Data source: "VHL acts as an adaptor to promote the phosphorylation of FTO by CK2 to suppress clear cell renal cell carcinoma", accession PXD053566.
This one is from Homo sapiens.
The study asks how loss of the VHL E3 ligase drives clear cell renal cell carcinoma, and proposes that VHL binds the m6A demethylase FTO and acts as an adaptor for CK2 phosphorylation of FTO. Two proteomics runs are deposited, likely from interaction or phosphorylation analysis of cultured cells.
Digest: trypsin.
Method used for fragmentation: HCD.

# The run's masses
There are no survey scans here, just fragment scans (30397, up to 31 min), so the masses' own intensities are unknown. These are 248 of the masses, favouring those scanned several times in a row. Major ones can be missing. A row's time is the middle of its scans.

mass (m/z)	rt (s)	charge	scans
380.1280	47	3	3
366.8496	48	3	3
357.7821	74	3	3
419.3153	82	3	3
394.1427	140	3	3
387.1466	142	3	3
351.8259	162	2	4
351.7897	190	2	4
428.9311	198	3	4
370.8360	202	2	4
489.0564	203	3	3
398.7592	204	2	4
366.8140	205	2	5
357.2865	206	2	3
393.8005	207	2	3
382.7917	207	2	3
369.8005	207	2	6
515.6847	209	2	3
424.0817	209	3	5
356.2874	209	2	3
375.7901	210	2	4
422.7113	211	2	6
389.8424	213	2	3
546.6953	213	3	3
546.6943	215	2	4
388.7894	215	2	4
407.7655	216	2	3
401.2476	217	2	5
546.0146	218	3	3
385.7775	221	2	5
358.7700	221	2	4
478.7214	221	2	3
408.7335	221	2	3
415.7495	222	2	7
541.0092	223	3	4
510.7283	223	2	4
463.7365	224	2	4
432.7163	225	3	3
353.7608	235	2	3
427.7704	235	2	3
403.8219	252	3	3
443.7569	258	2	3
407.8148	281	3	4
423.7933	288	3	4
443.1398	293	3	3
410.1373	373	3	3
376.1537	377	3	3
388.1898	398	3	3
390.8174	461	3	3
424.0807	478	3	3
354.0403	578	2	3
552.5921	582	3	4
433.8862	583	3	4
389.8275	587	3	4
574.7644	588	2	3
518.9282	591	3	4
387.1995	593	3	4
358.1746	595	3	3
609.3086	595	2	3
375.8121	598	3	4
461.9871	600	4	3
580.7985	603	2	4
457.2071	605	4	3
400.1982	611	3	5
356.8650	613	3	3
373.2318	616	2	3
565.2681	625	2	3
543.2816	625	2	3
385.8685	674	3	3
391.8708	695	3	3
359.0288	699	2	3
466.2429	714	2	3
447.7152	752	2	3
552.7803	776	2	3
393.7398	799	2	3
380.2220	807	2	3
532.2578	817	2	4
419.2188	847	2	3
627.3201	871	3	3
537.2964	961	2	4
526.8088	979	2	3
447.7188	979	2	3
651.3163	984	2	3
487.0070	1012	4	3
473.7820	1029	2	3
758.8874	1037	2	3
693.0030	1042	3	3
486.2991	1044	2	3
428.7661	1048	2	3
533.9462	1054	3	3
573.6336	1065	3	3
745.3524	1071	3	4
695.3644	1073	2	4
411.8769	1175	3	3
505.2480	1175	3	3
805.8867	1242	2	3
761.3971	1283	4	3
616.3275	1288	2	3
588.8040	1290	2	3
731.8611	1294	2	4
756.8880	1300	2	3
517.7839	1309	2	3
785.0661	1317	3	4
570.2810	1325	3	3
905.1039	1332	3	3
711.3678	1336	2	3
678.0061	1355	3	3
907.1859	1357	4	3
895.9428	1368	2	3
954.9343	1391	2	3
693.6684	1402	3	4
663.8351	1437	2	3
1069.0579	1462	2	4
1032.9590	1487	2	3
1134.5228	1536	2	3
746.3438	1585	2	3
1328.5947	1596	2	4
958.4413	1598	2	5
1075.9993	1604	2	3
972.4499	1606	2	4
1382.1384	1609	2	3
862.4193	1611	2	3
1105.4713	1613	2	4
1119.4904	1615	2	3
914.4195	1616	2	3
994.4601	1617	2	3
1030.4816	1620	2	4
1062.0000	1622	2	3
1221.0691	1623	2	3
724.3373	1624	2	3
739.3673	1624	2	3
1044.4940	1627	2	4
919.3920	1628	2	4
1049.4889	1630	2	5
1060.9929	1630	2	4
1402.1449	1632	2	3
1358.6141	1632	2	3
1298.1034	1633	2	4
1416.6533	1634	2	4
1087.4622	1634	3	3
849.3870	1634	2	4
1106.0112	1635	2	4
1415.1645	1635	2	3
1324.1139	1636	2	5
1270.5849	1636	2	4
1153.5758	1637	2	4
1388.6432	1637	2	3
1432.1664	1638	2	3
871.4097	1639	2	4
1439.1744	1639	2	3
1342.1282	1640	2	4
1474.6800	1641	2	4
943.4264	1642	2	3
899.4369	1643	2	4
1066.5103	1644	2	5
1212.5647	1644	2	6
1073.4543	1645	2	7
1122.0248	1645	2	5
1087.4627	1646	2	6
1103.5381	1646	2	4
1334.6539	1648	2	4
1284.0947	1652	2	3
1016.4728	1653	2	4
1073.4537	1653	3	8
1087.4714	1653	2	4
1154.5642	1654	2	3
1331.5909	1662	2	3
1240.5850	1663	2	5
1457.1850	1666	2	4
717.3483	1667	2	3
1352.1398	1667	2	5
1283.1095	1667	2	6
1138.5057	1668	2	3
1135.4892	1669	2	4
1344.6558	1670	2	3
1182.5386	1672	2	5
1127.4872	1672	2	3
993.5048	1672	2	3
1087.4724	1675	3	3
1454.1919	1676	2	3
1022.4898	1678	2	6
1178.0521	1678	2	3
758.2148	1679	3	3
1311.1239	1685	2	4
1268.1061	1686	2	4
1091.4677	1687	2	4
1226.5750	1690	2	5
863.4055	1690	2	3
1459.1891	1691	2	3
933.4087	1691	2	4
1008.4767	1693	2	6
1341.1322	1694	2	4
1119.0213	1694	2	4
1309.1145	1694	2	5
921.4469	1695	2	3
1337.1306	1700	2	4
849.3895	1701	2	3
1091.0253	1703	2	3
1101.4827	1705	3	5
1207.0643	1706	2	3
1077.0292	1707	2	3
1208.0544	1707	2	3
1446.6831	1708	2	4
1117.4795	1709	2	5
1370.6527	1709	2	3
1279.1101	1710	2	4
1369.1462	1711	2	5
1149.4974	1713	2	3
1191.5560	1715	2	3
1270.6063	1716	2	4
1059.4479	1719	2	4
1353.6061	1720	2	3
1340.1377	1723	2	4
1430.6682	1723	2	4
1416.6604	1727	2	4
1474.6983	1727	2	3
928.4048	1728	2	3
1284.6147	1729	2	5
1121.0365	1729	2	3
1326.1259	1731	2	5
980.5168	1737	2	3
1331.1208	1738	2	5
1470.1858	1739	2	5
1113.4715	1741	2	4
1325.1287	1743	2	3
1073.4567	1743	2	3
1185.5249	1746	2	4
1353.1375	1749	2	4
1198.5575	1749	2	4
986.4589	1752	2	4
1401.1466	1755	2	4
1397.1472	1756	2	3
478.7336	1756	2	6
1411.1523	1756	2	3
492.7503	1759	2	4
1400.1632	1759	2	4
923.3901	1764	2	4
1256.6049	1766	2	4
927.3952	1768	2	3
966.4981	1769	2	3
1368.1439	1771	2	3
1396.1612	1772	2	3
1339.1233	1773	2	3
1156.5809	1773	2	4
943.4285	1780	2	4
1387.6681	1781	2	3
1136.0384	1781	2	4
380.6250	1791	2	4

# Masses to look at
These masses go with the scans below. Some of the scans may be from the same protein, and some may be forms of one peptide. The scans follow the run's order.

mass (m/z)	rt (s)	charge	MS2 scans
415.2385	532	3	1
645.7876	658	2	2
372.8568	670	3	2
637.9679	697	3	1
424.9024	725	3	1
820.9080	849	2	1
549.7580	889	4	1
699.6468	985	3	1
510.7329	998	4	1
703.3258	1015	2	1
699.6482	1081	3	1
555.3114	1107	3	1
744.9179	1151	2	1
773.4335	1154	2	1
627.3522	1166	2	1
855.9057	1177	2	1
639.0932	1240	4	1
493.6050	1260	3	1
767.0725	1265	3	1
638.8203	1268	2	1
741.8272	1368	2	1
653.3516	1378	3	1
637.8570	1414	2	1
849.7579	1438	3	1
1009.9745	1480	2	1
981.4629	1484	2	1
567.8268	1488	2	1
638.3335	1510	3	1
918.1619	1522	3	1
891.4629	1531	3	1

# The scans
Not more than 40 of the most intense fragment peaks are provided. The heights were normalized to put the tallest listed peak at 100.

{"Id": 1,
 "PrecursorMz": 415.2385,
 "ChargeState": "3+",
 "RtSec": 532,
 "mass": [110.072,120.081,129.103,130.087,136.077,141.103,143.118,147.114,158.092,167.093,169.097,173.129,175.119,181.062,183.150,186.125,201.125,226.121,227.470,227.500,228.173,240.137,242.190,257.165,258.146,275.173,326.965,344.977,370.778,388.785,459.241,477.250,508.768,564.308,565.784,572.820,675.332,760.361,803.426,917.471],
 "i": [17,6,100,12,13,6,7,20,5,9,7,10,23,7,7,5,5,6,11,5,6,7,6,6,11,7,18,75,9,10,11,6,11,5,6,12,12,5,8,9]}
Potential peptides: {"VKVNKD[+57.0215]DIQK": "speculative, 35%", "VKVNKDD[+57.0215]IQK": "speculative, 35%"}
From: Myosin-9 (MYH9, P35579), if the peptide is right
Matched peaks, taking the likeliest candidate: y1 = 147.114; y2 = 275.173; y5 = 675.332; y6 = 803.426; y7 = 917.471; y7^2 = 459.241; y8^2 = 508.768; y9^2 = 572.820; b2 = 228.173; y1-H2O = 129.103; y1-NH3 = 130.087; y2-NH3 = 258.146; y9-NH3^2 = 564.308

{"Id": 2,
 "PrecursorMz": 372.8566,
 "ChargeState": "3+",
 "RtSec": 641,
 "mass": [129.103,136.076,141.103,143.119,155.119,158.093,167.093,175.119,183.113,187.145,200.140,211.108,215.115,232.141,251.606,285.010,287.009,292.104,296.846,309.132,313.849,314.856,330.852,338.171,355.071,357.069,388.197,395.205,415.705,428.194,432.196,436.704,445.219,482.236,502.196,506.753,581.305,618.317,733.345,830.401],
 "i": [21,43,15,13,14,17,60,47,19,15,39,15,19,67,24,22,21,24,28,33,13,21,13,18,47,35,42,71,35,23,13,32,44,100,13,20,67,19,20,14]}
Potential peptides: {"NLNH[+57.0215]VSYGR": "good, 90%"}
From: Glutamate dehydrogenase 1, mitochondrial (GLUD1, P00367) (or a close relative)
Matched peaks: y1 = 175.119; y2 = 232.141; y3 = 395.205; y4 = 482.236; y5 = 581.305; y6^2 = 388.197; y7^2 = 445.219; y1-NH3 = 158.093; y2-NH3 = 215.115; y7-NH3^2 = 436.704; b2-NH3 = 211.108; a2 = 200.140; int. NH[+57.0215] = 309.132; immonium Y = 136.076

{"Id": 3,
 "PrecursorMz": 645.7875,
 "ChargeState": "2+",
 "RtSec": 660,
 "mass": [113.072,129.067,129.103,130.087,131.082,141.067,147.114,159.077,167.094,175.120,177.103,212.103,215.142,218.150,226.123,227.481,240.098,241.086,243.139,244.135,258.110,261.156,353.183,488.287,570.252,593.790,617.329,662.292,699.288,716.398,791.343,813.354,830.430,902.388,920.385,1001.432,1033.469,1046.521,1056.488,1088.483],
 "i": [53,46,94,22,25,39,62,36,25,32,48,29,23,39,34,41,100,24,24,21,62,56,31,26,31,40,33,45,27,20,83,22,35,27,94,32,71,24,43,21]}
Potential peptides: {"EQLEEEEE[+57.0215]AK": "speculative, 25%", "EQLEEEE[+57.0215]EAK": "speculative, 25%", "EQLEEE[+57.0215]EEAK": "speculative, 25%"}
From: Myosin-9 (MYH9, P35579), if the peptide is right
Matched peaks, taking the likeliest candidate: y1 = 147.114; y2 = 218.150; y5 = 662.292; y6 = 791.343; y7 = 920.385; y8 = 1033.469; b2 = 258.110; y1-H2O = 129.103; y1-NH3 = 130.087; b2-H2O = 240.098; b2-NH3 = 241.086; b3-H2O = 353.183

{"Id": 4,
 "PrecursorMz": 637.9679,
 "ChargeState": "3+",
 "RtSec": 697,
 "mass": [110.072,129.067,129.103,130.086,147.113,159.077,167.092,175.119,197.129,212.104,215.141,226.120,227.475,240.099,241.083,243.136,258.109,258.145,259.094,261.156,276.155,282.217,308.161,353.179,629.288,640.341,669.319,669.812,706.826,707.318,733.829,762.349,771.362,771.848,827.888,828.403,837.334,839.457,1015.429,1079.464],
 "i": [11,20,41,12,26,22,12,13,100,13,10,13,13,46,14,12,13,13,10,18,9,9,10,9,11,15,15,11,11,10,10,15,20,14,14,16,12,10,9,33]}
Potential peptides: unassigned

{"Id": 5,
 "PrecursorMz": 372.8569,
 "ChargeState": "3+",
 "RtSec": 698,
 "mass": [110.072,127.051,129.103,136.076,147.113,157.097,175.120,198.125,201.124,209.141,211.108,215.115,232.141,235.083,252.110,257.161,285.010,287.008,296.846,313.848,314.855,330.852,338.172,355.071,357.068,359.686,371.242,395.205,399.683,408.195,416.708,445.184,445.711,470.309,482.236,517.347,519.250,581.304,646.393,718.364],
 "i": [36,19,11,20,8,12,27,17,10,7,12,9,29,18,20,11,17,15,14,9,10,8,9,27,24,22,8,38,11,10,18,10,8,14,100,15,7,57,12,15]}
The same precursor as scan 2. A modification may sit on another residue here, which would move the fragments between the two sites. Recurring here: scan 2's y1, y2, y3, y4 and y5.
Potential peptides: {"[+57.0215]-NLNHVSYGR": "fair, 70%"}
From: Glutamate dehydrogenase 1, mitochondrial (GLUD1, P00367) (or a close relative), if the peptide is right
Matched peaks: y1 = 175.120; y2 = 232.141; y3 = 395.205; y4 = 482.236; y5 = 581.304; y6 = 718.364; y6^2 = 359.686; y7^2 = 416.708; y2-NH3 = 215.115; y7-NH3^2 = 408.195; a2 = 257.161; int. NH = 252.110; immonium H = 110.072; immonium Y = 136.076

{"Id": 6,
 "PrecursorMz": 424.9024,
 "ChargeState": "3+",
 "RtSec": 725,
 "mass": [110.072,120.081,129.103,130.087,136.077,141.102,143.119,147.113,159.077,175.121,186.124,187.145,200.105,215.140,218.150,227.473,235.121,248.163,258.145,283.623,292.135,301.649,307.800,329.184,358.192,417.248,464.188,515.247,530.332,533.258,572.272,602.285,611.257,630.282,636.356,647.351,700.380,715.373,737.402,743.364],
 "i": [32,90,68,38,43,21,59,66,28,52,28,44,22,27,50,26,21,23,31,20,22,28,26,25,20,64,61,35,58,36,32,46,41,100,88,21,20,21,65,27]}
Potential peptides: {"ASREE[+57.0215]ILAQAK": "speculative, 30%", "ASRE[+57.0215]EILAQAK": "speculative, 30%", "[+57.0215]-ASREEILAQAK": "speculative, 15%"}
From: Myosin-9 (MYH9, P35579), if the peptide is right
Matched peaks, taking the likeliest candidate: y1 = 147.113; y2 = 218.150; y4 = 417.248; y5 = 530.332; b2 = 159.077; b5 = 630.282; y1-H2O = 129.103; y1-NH3 = 130.087; y3-NH3 = 329.184

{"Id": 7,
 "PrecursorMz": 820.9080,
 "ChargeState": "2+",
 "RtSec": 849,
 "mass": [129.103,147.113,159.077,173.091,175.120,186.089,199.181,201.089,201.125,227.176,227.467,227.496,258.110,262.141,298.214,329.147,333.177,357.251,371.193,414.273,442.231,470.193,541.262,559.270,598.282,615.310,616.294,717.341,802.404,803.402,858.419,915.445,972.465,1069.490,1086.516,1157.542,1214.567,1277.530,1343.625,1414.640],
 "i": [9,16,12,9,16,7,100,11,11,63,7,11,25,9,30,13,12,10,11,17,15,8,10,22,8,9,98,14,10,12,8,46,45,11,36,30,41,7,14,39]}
Potential peptides: {"IIAEGANGPTTPE[+57.0215]ADK": "fair, 70%"}
From: Glutamate dehydrogenase 1, mitochondrial (GLUD1, P00367) (or a close relative), if the peptide is right
Matched peaks: y1 = 147.113; y2 = 262.141; y3 = 333.177; y5 = 616.294; y6 = 717.341; y8 = 915.445; y9 = 972.465; y10 = 1086.516; y11 = 1157.542; y12 = 1214.567; y13 = 1343.625; y14 = 1414.640; b2 = 227.176; b3 = 298.214; y1-H2O = 129.103; y5-H2O = 598.282; y10-NH3 = 1069.490; a2 = 199.181; int. AE-CO = 173.091; int. AN = 186.089; int. AE = 201.089; int. E[+57.0215]A = 258.110; int. AEGA = 329.147; int. IAEG = 371.193; int. PE[+57.0215]AD = 470.193

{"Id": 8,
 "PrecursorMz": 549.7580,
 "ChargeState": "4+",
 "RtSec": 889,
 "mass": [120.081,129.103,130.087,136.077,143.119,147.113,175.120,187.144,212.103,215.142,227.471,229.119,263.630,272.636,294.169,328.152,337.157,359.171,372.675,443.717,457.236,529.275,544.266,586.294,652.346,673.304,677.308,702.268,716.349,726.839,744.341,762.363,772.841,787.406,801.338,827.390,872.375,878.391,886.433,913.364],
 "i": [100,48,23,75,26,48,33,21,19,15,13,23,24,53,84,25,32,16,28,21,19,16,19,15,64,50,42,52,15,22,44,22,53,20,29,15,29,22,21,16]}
Potential peptides: {"RHYSEAVADREDDPNFFK": "firm, 99%"}
From: Glutamate dehydrogenase 1, mitochondrial (GLUD1, P00367)
Matched peaks: y1 = 147.113; y5 = 652.346; y11^2 = 677.308; y12^2 = 726.839; y13^2 = 762.363; b2 = 294.169; b3 = 457.236; b3^2 = 229.119; b4 = 544.266; b4^2 = 272.636; b5 = 673.304; b5^2 = 337.157; b6 = 744.341; b6^2 = 372.675; b13^2 = 772.841; b15^2 = 878.391; y1-H2O = 129.103; y1-NH3 = 130.087; b4-H2O^2 = 263.630; b5-H2O^2 = 328.152; a6 = 716.349; int. PN = 212.103; int. PNF = 359.171; immonium F = 120.081; immonium Y = 136.077

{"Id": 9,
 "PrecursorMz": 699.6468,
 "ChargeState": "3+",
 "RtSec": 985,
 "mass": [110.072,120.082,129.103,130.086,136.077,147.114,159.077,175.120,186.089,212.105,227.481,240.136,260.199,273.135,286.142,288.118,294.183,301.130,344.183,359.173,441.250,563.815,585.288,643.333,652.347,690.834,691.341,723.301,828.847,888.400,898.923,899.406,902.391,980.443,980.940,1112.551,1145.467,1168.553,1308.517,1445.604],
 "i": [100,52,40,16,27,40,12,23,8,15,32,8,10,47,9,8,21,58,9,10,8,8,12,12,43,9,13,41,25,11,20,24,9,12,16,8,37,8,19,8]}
Potential peptides: {"HYSEAVADRED[+57.0215]DPNFFK": "speculative, 10%", "HYSEAVAD[+57.0215]REDDPNFFK": "speculative, 10%", "HYSEAVADREDD[+57.0215]PNFFK": "speculative, 10%", "HYSEAVADRE[+57.0215]DDPNFFK": "speculative, 5%"}
From: Glutamate dehydrogenase 1, mitochondrial (GLUD1, P00367), if the peptide is right
Matched peaks, taking the likeliest candidate: y1 = 147.114; y2 = 294.183; y3 = 441.250; y5 = 652.347; y15^2 = 898.923; y16^2 = 980.443; b2 = 301.130; b12 = 1445.604; b12^2 = 723.301; b14^2 = 828.847; b15^2 = 902.391; y1-H2O = 129.103; y1-NH3 = 130.086; a2 = 273.135; int. PN = 212.105; int. VAD = 286.142; int. SEA = 288.118; int. PNF = 359.173; immonium H = 110.072; immonium F = 120.082; immonium Y = 136.077; y16^2+i = 980.940

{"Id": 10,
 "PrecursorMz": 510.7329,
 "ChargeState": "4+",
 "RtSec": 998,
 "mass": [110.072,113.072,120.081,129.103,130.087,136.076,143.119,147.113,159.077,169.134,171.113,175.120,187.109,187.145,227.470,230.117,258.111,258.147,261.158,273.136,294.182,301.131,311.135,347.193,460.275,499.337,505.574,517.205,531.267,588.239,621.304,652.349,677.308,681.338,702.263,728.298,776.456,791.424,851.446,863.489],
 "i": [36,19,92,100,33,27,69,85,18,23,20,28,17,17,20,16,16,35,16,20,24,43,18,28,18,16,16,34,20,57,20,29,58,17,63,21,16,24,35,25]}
Against scan 8, this peptide measures about 156.10 Da lighter. Recurring here: scan 8's y1, y5 and y11^2. Moved by the same mass: scan 8's b3 to 301.131 (b2 here), b5 to 517.205 (b4 here), b6 to 588.239 (b5 here).
Potential peptides: {"HYSEAVADREDDPNFFK": "good, 90%"}
From: Glutamate dehydrogenase 1, mitochondrial (GLUD1, P00367)
Matched peaks: y1 = 147.113; y2 = 294.182; y5 = 652.349; y11^2 = 677.308; b2 = 301.131; b4 = 517.205; b5 = 588.239; y1-H2O = 129.103; y1-NH3 = 130.087; a2 = 273.136; int. AV-CO = 143.119; int. AV = 171.113; immonium H = 110.072; immonium F = 120.081; immonium Y = 136.076

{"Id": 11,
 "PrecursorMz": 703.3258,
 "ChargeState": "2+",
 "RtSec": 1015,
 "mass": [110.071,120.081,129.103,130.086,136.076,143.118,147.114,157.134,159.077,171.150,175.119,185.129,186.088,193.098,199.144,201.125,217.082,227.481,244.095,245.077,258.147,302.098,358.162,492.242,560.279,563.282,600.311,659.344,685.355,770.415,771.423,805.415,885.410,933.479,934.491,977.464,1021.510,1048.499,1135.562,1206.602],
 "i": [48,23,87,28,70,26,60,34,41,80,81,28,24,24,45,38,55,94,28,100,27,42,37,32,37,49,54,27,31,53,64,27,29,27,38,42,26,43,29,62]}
Potential peptides: {"DELAD[+57.0215]EIANSSGK": "fair, 70%"}
From: Myosin-9 (MYH9, P35579), if the peptide is right
Matched peaks: y1 = 147.114; y5 = 492.242; y6 = 563.282; y8 = 805.415; y9 = 977.464; y10 = 1048.499; b2 = 245.077; b3 = 358.162; y1-H2O = 129.103; y1-NH3 = 130.086; y7-NH3 = 659.344; a2 = 217.082

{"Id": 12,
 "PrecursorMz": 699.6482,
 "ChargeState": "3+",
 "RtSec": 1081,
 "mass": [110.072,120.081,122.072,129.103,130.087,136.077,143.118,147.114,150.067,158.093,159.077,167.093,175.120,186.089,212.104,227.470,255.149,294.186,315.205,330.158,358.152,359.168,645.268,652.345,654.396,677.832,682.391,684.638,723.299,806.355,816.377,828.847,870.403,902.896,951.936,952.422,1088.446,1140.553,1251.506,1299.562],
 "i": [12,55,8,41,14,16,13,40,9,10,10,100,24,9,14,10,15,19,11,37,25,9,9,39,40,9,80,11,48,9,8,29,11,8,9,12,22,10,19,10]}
Potential peptides: {"H[+57.0215]YSEAVADREDDPNFFK": "speculative, 35%", "[+57.0215]-HYSEAVADREDDPNFFK": "speculative, 5%"}
From: Glutamate dehydrogenase 1, mitochondrial (GLUD1, P00367), if the peptide is right
Matched peaks, taking the likeliest candidate: y1 = 147.114; y2 = 294.186; y5 = 652.345; y15^2 = 870.403; y16^2 = 951.936; b2 = 358.152; b5 = 645.268; b12^2 = 723.299; b14^2 = 828.847; y1-H2O = 129.103; y1-NH3 = 130.087; a1 = 167.093; a2 = 330.158; int. PN = 212.104; immonium H = 110.072; immonium F = 120.081; immonium Y = 136.077

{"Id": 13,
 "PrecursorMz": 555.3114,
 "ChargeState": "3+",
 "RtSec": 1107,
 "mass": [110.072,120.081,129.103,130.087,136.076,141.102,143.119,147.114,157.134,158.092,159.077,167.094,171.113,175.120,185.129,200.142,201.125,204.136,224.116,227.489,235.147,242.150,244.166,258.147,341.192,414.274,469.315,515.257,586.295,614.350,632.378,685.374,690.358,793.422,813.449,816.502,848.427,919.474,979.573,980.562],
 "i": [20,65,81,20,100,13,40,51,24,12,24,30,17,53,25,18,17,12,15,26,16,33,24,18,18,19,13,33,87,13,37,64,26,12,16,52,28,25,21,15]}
Potential peptides: {"KVIQYLAYVASSH[+57.0215]K": "fair, 75%"}
From: Myosin-9 (MYH9, P35579), if the peptide is right
Matched peaks: y1 = 147.114; y2 = 341.192; y4 = 515.257; y5 = 586.295; y6 = 685.374; y7 = 848.427; y8 = 919.474; b4 = 469.315; b5 = 632.378; b7 = 816.502; b8 = 979.573; y1-H2O = 129.103; y1-NH3 = 130.087; int. VA-CO = 143.119; int. LA-CO = 157.134; int. AS = 159.077; int. VA = 171.113; int. LA = 185.129; int. IQ = 242.150; int. VAS = 258.147; immonium H = 110.072; immonium Y = 136.076

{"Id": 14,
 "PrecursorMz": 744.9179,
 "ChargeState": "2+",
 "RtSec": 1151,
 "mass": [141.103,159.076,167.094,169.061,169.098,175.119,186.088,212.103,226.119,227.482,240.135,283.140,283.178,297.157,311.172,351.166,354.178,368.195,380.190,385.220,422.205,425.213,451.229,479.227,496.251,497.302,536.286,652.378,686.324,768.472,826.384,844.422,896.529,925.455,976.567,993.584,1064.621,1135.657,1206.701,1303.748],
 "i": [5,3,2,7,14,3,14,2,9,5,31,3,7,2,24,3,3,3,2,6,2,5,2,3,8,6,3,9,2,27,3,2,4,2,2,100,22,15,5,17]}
Potential peptides: {"GQPAAAPQPGLALAAR": "firm, 99%"}
From: Glutamate dehydrogenase 1, mitochondrial (GLUD1, P00367)
Matched peaks: y1 = 175.119; y8 = 768.472; y9 = 896.529; y10 = 993.584; y11 = 1064.621; y12 = 1135.657; y13 = 1206.701; y14 = 1303.748; y14^2 = 652.378; b2 = 186.088; b3 = 283.140; b4 = 354.178; b5 = 425.213; b6 = 496.251; b2-NH3 = 169.061; b6-NH3 = 479.227; int. PA-CO = 141.103; int. PA = 169.098; int. QP = 226.119; int. PAA = 240.135; int. QPA = 297.157; int. PAAA = 311.172; int. QPAA = 368.195; int. PQPG = 380.190; int. PAAAPQ = 536.286

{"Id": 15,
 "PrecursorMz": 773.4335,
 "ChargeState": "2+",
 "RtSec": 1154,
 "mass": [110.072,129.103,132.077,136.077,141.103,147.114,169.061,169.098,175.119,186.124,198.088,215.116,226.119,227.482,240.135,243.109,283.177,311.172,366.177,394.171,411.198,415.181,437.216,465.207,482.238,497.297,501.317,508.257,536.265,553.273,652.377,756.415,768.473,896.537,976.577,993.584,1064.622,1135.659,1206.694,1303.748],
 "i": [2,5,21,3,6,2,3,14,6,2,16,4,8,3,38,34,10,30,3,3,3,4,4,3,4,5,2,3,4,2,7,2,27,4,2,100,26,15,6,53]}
Relative to scan 14, this peptide measures about 57.03 Da heavier. Shared peaks include that scan's y8, y9, y10, y11, y12, y13, y14 and y14^2. Shifted by that mass: scan 14's b4 to 411.198, b5 to 482.238, b6 to 553.273.
Potential peptides: {"[+57.0215]-GQPAAAPQPGLALAAR": "tentative, 60%"}
From: Glutamate dehydrogenase 1, mitochondrial (GLUD1, P00367), if the peptide is right
Matched peaks: y1 = 175.119; y5 = 501.317; y8 = 768.473; y9 = 896.537; y10 = 993.584; y10^2 = 497.297; y11 = 1064.622; y12 = 1135.659; y13 = 1206.694; y14 = 1303.748; y14^2 = 652.377; b2 = 243.109; b4 = 411.198; b5 = 482.238; b6 = 553.273; b4-NH3 = 394.171; b5-NH3 = 465.207; a2 = 215.116; int. PA-CO = 141.103; int. PA = 169.098; int. QP = 226.119; int. PAA = 240.135; int. PAAA = 311.172

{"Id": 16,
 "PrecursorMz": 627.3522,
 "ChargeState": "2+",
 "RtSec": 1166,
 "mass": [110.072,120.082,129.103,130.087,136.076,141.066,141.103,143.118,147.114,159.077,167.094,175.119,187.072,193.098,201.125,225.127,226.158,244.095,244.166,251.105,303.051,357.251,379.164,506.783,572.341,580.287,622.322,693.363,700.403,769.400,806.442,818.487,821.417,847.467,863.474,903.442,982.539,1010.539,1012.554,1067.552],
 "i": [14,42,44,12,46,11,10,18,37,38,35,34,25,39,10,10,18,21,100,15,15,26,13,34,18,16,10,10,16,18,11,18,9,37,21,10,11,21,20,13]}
Potential peptides: {"LQH[+57.0215]GSILGFPK": "fair, 75%"}
From: Glutamate dehydrogenase 1, mitochondrial (GLUD1, P00367) (or a close relative), if the peptide is right
Matched peaks: y1 = 147.114; y2 = 244.166; y8 = 818.487; y9 = 1012.554; y9^2 = 506.783; b5 = 580.287; b6 = 693.363; b7 = 806.442; b8 = 863.474; b9 = 1010.539; y1-H2O = 129.103; y1-NH3 = 130.087; b2-NH3 = 225.127; immonium H = 110.072; immonium F = 120.082

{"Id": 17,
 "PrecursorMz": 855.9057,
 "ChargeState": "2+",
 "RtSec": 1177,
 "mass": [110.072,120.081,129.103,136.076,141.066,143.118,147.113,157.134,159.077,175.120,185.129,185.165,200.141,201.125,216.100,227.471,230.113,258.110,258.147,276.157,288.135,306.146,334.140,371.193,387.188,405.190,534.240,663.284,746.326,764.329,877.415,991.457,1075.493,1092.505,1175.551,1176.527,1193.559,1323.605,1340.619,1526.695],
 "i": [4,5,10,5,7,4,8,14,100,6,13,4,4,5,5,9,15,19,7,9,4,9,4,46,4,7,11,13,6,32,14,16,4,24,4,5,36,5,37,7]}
Potential peptides: {"IAE[+57.0215]FTTNLTEEEEK": "good, 90%"}
From: Myosin-9 (MYH9, P35579)
Matched peaks: y1 = 147.113; y2 = 276.157; y4 = 534.240; y5 = 663.284; y6 = 764.329; y7 = 877.415; y8 = 991.457; y9 = 1092.505; y10 = 1193.559; y11 = 1340.619; y12 = 1526.695; b2 = 185.129; b3 = 371.193; y1-H2O = 129.103; y2-H2O = 258.147; y3-H2O = 387.188; y6-H2O = 746.326; y10-H2O = 1175.551; y10-NH3 = 1176.527; y11-NH3 = 1323.605; a2 = 157.134; int. TN = 216.100; int. AE[+57.0215]-CO = 230.113; int. AE[+57.0215] = 258.110; int. E[+57.0215]F-CO = 306.146; int. E[+57.0215]F = 334.140; immonium F = 120.081

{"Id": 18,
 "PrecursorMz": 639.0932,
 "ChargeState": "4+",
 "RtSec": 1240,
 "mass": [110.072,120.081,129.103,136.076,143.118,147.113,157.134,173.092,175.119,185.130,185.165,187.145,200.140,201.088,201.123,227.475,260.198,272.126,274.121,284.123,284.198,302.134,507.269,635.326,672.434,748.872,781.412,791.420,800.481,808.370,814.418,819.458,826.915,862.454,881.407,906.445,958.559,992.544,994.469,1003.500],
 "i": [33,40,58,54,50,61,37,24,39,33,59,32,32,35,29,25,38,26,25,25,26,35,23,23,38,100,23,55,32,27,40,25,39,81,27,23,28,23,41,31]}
Potential peptides: unidentified

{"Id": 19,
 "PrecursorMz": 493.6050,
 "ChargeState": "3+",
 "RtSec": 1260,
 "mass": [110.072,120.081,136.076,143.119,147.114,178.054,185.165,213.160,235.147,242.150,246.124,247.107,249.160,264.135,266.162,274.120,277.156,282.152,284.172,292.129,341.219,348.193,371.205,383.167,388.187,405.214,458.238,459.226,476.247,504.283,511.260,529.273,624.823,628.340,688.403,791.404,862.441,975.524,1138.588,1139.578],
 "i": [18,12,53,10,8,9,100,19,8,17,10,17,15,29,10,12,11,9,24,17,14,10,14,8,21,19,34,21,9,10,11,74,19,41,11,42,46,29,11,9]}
Potential peptides: {"VIQYLAYVASSHK": "firm, 99%"}
From: Myosin-9 (MYH9, P35579)
Matched peaks: y1 = 147.114; y2 = 284.172; y3 = 371.205; y4 = 458.238; y5 = 529.273; y6 = 628.340; y7 = 791.404; y8 = 862.441; y9 = 975.524; y10 = 1138.588; b2 = 213.160; b3 = 341.219; b4 = 504.283; b6 = 688.403; y2-H2O = 266.162; y5-H2O = 511.260; y11-H2O^2 = 624.823; a2 = 185.165; int. IQ = 242.150; int. YL-CO = 249.160; int. QY-CO = 264.135; int. YL = 277.156; int. QY = 292.129; int. YLA = 348.193; int. ASSH = 383.167; int. IQY = 405.214; int. QYLA = 476.247; immonium H = 110.072; immonium Y = 136.076

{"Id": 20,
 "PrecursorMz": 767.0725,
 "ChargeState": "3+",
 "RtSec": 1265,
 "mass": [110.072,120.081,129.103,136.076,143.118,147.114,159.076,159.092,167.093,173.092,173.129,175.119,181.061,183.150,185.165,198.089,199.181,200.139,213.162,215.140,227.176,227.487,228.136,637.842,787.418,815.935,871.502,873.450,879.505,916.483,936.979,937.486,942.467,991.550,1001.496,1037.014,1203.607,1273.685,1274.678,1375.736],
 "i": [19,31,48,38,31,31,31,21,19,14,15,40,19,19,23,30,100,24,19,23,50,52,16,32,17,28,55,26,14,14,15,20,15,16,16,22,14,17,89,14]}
Potential peptides: {"IIAEGANGPTTPE[+57.0215]ADKIFLER": "speculative, 30%", "IIAEGANGPTTPEAD[+57.0215]KIFLER": "speculative, 5%"}
From: Glutamate dehydrogenase 1, mitochondrial (GLUD1, P00367) (or a close relative), if the peptide is right
Matched peaks, taking the likeliest candidate: y1 = 175.119; y8 = 991.550; y10 = 1274.678; y10^2 = 637.842; y11 = 1375.736; y13^2 = 787.418; y14^2 = 815.935; y17^2 = 936.979; y18^2 = 1001.496; y19^2 = 1037.014; b2 = 227.176; a2 = 199.181; immonium F = 120.081; y17^2+i = 937.486

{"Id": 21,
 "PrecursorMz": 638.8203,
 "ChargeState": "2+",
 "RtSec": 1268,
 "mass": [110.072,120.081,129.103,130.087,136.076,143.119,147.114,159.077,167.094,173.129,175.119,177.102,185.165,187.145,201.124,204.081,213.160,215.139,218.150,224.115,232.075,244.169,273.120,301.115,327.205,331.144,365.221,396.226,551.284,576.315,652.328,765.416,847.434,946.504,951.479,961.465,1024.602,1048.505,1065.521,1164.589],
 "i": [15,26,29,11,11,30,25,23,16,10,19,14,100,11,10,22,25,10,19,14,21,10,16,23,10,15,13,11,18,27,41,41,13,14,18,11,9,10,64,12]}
Potential peptides: {"C[+57.0215]AVVD[+57.0215]VPFGGAK": "fair, 75%"}
From: Glutamate dehydrogenase 1, mitochondrial (GLUD1, P00367) (or a close relative), if the peptide is right
Matched peaks: y1 = 147.114; y2 = 218.150; y6 = 576.315; y8 = 847.434; y9 = 946.504; b2 = 232.075; b3 = 331.144; y1-H2O = 129.103; y1-NH3 = 130.087; y2-NH3 = 201.124; a2 = 204.081; immonium F = 120.081

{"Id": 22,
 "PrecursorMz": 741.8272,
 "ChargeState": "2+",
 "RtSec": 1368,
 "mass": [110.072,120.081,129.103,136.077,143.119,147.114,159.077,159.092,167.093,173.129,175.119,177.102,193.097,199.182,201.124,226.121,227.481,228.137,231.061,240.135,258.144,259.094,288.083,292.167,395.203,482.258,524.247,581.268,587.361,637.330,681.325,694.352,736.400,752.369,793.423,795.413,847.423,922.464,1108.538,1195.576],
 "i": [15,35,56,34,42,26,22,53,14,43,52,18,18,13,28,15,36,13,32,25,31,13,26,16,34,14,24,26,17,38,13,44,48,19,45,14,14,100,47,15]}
Potential peptides: {"DDGSWE[+57.0215]VIEGYR": "tentative, 40%", "DDGSWEVIE[+57.0215]GYR": "speculative, 35%"}
From: Glutamate dehydrogenase 1, mitochondrial (GLUD1, P00367) (or a close relative), if the peptide is right
Matched peaks, taking the likeliest candidate: y1 = 175.119; y3 = 395.203; y4 = 524.247; y5 = 637.330; y6 = 736.400; y7 = 922.464; y8 = 1108.538; y9 = 1195.576; b2 = 231.061; b3 = 288.083; immonium Y = 136.077; immonium W = 159.092

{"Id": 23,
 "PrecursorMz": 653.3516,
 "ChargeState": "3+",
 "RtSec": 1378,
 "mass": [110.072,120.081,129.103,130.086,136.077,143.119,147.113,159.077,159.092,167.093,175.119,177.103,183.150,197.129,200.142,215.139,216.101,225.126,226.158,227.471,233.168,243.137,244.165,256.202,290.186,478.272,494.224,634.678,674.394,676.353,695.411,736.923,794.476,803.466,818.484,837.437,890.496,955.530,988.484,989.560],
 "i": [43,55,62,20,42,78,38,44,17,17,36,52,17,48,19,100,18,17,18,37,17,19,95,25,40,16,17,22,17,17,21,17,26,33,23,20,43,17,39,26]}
Potential peptides: {"ELEDFKLQHGSILGFPK": "good, 90%"}
From: Glutamate dehydrogenase 1, mitochondrial (GLUD1, P00367) (or a close relative)
Matched peaks: y1 = 147.113; y2 = 244.165; y8 = 818.484; y9 = 955.530; y9^2 = 478.272; b2 = 243.137; y1-H2O = 129.103; y1-NH3 = 130.086; b2-H2O = 225.126; a2 = 215.139; immonium H = 110.072; immonium F = 120.081

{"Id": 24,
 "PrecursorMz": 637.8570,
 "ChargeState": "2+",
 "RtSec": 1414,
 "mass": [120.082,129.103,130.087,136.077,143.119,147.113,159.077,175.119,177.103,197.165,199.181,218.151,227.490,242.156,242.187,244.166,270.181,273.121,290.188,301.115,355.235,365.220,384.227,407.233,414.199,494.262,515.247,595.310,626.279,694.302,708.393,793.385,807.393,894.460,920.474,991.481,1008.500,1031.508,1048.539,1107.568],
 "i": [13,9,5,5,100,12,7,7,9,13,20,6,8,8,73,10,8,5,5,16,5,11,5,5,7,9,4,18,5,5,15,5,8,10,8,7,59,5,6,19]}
Potential peptides: {"IIQLLDD[+57.0215]YPK": "tentative, 40%", "IIQLLD[+57.0215]DYPK": "speculative, 35%"}
From: Large ribosomal subunit protein uL10 (RPLP0, P05388) (or a close relative), if the peptide is right
Matched peaks, taking the likeliest candidate: y1 = 147.113; y2 = 244.166; y3 = 407.233; y5 = 694.302; y6 = 807.393; y7 = 920.474; y8 = 1048.539; b3 = 355.235; y1-H2O = 129.103; y1-NH3 = 130.087; y8-NH3 = 1031.508; a2 = 199.181; immonium Y = 136.077

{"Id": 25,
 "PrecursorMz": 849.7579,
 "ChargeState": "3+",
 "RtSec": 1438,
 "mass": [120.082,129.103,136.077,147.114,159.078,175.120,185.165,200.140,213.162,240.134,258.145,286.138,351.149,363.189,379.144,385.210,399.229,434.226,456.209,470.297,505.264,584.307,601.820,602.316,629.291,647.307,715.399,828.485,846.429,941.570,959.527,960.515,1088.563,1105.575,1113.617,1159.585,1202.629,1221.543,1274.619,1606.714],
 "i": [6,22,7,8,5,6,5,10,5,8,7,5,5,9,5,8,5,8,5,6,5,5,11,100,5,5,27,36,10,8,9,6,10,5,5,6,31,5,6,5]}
Potential peptides: {"AKPYEGSILEADC[+57.0215]D[+57.0215]ILIPAASEK": "good, 85%"}
From: Glutamate dehydrogenase 1, mitochondrial (GLUD1, P00367)
Matched peaks: y1 = 147.114; y3 = 363.189; y4 = 434.226; y5 = 505.264; y6 = 602.316; y7 = 715.399; y8 = 828.485; y9 = 941.570; y10 = 1113.617; b2 = 200.140; b8 = 846.429; b9 = 959.527; b10 = 1088.563; b12 = 1274.619; b14 = 1606.714; y1-H2O = 129.103; y2-H2O = 258.145; y6-H2O = 584.307; b6-NH3 = 629.291; int. AS = 159.078; int. PAA = 240.134; int. D[+57.0215]I = 286.138; int. PAASE = 456.209; int. PYEGSI = 647.307; immonium Y = 136.077

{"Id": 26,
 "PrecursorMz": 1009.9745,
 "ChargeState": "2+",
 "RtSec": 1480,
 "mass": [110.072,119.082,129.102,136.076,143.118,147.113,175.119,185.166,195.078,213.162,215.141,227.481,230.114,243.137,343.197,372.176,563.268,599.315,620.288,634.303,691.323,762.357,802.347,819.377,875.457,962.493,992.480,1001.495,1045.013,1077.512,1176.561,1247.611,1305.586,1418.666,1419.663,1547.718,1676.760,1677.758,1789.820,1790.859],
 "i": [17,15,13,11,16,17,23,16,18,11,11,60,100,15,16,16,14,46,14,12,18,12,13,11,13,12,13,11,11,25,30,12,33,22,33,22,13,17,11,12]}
Potential peptides: {"TQLEELED[+57.0215]ELQATEDAK": "speculative, 30%", "TQLEELEDE[+57.0215]LQATEDAK": "speculative, 20%", "TQLEELE[+57.0215]DELQATEDAK": "speculative, 20%"}
From: Myosin-9 (MYH9, P35579) (or a close relative), if the peptide is right
Matched peaks, taking the likeliest candidate: y1 = 147.113; y5 = 563.268; y6 = 634.303; y7 = 762.357; y8 = 875.457; y10 = 1176.561; y11 = 1305.586; y12 = 1418.666; y13 = 1547.718; y14 = 1676.760; y15 = 1789.820; b2 = 230.114; b3 = 343.197; y1-H2O = 129.102; int. LEE = 372.176; y12+i = 1419.663; y14+i = 1677.758

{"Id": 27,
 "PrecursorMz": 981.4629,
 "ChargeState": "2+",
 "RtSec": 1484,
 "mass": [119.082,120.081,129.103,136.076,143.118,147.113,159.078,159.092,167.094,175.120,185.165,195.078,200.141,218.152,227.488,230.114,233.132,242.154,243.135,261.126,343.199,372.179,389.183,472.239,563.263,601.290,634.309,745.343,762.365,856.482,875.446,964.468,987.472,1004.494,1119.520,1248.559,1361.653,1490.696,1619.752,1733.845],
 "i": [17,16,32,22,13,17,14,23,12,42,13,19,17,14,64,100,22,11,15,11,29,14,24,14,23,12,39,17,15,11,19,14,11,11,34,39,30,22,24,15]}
Potential peptides: {"TQLEELEDELQATEDAK": "firm, 99%"}
From: Myosin-9 (MYH9, P35579) (or a close relative)
Matched peaks: y1 = 147.113; y2 = 218.152; y5 = 563.263; y6 = 634.309; y7 = 762.365; y8 = 875.446; y9 = 1004.494; y10 = 1119.520; y11 = 1248.559; y12 = 1361.653; y13 = 1490.696; y14 = 1619.752; b2 = 230.114; b3 = 343.199; b4 = 472.239; b5 = 601.290; y1-H2O = 129.103; y2-H2O = 200.141; y7-NH3 = 745.343; y9-NH3 = 987.472; int. LE = 243.135; int. LEE = 372.179

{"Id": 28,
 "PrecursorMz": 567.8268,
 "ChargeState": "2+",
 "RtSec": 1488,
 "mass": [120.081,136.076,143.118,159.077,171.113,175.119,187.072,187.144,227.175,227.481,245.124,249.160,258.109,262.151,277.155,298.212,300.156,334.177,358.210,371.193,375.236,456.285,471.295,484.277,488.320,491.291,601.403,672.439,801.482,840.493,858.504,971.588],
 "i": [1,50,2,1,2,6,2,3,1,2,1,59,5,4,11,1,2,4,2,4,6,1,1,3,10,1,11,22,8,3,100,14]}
Potential peptides: {"YLGEALLLSR": "firm, 99%"}
From: Glutamate dehydrogenase 1, mitochondrial (GLUD1, P00367)
Matched peaks: y1 = 175.119; y2 = 262.151; y3 = 375.236; y4 = 488.320; y5 = 601.403; y6 = 672.439; y7 = 801.482; y8 = 858.504; y9 = 971.588; b2 = 277.155; b3 = 334.177; y2-NH3 = 245.124; y3-NH3 = 358.210; y4-NH3 = 471.295; y8-H2O = 840.493; a2 = 249.160; int. LG-CO = 143.118; int. GE-CO = 159.077; int. LG = 171.113; int. GE = 187.072; int. LL = 227.175; int. GEA = 258.109; int. ALL = 298.212; int. LGE = 300.156; int. LGEA = 371.193; immonium Y = 136.076

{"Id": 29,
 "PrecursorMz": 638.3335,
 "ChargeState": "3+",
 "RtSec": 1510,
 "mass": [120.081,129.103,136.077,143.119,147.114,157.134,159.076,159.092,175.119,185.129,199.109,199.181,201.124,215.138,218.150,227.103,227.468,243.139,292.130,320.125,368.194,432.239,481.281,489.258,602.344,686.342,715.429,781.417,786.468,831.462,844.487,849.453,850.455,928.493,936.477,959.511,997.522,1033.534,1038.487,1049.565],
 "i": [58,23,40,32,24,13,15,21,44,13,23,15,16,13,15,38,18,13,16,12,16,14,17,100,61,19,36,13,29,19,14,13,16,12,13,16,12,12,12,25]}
Potential peptides: {"AGPAALGSASADSAALLGWAR": "good, 90%"}
From: Glutamate dehydrogenase 1, mitochondrial (GLUD1, P00367)
Matched peaks: y1 = 175.119; y3 = 432.239; y4 = 489.258; y5 = 602.344; y6 = 715.429; y7 = 786.468; b5 = 368.194; b6 = 481.281; b13-H2O = 1038.487; immonium W = 159.092

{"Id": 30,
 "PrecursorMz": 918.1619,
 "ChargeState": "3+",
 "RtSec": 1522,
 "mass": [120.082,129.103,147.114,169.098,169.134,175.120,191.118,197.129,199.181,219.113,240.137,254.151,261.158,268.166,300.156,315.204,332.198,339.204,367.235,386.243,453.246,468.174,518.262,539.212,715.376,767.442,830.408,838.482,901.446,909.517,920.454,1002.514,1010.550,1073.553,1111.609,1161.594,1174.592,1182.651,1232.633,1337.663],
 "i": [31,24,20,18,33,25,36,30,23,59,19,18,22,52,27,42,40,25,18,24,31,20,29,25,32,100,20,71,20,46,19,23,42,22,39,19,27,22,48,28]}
Potential peptides: {"AFLADPSAFVAAAPVAAATTAAPAAAAAPAK": "firm, 99%"}
From: Large ribosomal subunit protein uL10 (RPLP0, P05388)
Matched peaks: y1 = 147.114; y3 = 315.204; y4 = 386.243; y9 = 767.442; y10 = 838.482; y11 = 909.517; y13 = 1111.609; y14 = 1182.651; b2 = 219.113; b3 = 332.198; b5 = 518.262; b9 = 920.454; b12 = 1161.594; b13 = 1232.633; y1-H2O = 129.103; a2 = 191.118; int. AP = 169.098; int. PV-CO = 169.134; int. PV = 197.129; int. AAP = 240.137; int. APV = 268.166; int. LAD = 300.156; int. AAPV = 339.204; int. PAAAAA = 453.246; immonium F = 120.082

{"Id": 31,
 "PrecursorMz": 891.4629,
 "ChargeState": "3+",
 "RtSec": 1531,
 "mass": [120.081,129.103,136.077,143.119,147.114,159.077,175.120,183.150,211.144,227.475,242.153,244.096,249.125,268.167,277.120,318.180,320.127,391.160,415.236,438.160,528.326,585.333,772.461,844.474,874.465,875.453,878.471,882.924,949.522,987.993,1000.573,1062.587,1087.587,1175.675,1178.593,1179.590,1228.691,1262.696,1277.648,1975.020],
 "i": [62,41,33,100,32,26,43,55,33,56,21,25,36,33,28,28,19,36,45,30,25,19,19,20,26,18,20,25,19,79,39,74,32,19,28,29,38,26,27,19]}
Potential peptides: {"[+57.0215]-IPIGFIPLGETSSLSHTLFAESGNK": "speculative, 35%"}
From: Acylglycerol kinase, mitochondrial (AGK, Q53H12), if the peptide is right
Matched peaks: y1 = 147.114; y3 = 318.180; y17^2 = 882.924; y19^2 = 987.993; b2 = 268.167; b5 = 585.333; y1-H2O = 129.103; a1 = 143.119; int. PIGF = 415.236; immonium F = 120.081

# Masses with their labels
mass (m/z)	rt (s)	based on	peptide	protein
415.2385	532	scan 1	VKVNKD[+57.0215]DIQK (only a guess)	MYH9, if the peptide is right
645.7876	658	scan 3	EQLEEEEE[+57.0215]AK (only a guess)	MYH9, if the peptide is right
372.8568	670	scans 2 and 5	NLNH[+57.0215]VSYGR	GLUD1 (or a close relative)
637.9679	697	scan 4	unknown	-
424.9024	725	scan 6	ASREE[+57.0215]ILAQAK (only a guess)	MYH9, if the peptide is right
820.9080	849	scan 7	IIAEGANGPTTPE[+57.0215]ADK (uncertain)	GLUD1 (or a close relative), if the peptide is right
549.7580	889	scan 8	RHYSEAVADREDDPNFFK	GLUD1
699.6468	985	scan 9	HYSEAVADRED[+57.0215]DPNFFK (only a guess)	GLUD1, if the peptide is right
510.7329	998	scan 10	HYSEAVADREDDPNFFK	GLUD1
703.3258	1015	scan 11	DELAD[+57.0215]EIANSSGK (uncertain)	MYH9, if the peptide is right
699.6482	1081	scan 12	H[+57.0215]YSEAVADREDDPNFFK (only a guess)	GLUD1, if the peptide is right
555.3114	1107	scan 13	KVIQYLAYVASSH[+57.0215]K (uncertain)	MYH9, if the peptide is right
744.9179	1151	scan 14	GQPAAAPQPGLALAAR	GLUD1
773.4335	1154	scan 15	[+57.0215]-GQPAAAPQPGLALAAR (uncertain)	GLUD1, if the peptide is right
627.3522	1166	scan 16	LQH[+57.0215]GSILGFPK (uncertain)	GLUD1 (or a close relative), if the peptide is right
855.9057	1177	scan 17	IAE[+57.0215]FTTNLTEEEEK	MYH9
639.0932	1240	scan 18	unknown	-
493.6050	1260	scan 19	VIQYLAYVASSHK	MYH9
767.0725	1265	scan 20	IIAEGANGPTTPE[+57.0215]ADKIFLER (only a guess)	GLUD1 (or a close relative), if the peptide is right
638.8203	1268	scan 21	C[+57.0215]AVVD[+57.0215]VPFGGAK (uncertain)	GLUD1 (or a close relative), if the peptide is right
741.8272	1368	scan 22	DDGSWE[+57.0215]VIEGYR (only a guess)	GLUD1 (or a close relative), if the peptide is right
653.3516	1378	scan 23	ELEDFKLQHGSILGFPK	GLUD1 (or a close relative)
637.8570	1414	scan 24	IIQLLDD[+57.0215]YPK (only a guess)	RPLP0 (or a close relative), if the peptide is right
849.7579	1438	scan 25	AKPYEGSILEADC[+57.0215]D[+57.0215]ILIPAASEK	GLUD1
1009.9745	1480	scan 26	TQLEELED[+57.0215]ELQATEDAK (only a guess)	MYH9 (or a close relative), if the peptide is right
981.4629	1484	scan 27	TQLEELEDELQATEDAK	MYH9 (or a close relative)
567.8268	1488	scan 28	YLGEALLLSR	GLUD1
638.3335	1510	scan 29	AGPAALGSASADSAALLGWAR	GLUD1
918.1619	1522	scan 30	AFLADPSAFVAAAPVAAATTAAPAAAAAPAK	RPLP0
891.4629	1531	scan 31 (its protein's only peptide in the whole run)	[+57.0215]-IPIGFIPLGETSSLSHTLFAESGNK (only a guess)	AGK, if the peptide is right (rests on one peptide)

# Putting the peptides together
- Scans 2, 8, 10, 14, 23, 25, 28 and 29: 8 peptides of Glutamate dehydrogenase 1, mitochondrial (GLUD1, P00367). These scans cover residues 4-68, 347-386 and 445-453 of its 558 residues. 2 of the peptides could also come from a close relative. Scans 5, 7, 9, 12, 15, 16, 20, 21 and 22 may belong here too.
- Scans 17, 19 and 27: 3 peptides of Myosin-9 (MYH9, P35579). These scans cover residues 187-199, 1001-1014 and 1539-1555 of its 1960 residues. 1 of the peptides could also come from a close relative. Scans 1, 3, 6, 11, 13 and 26 may belong here too.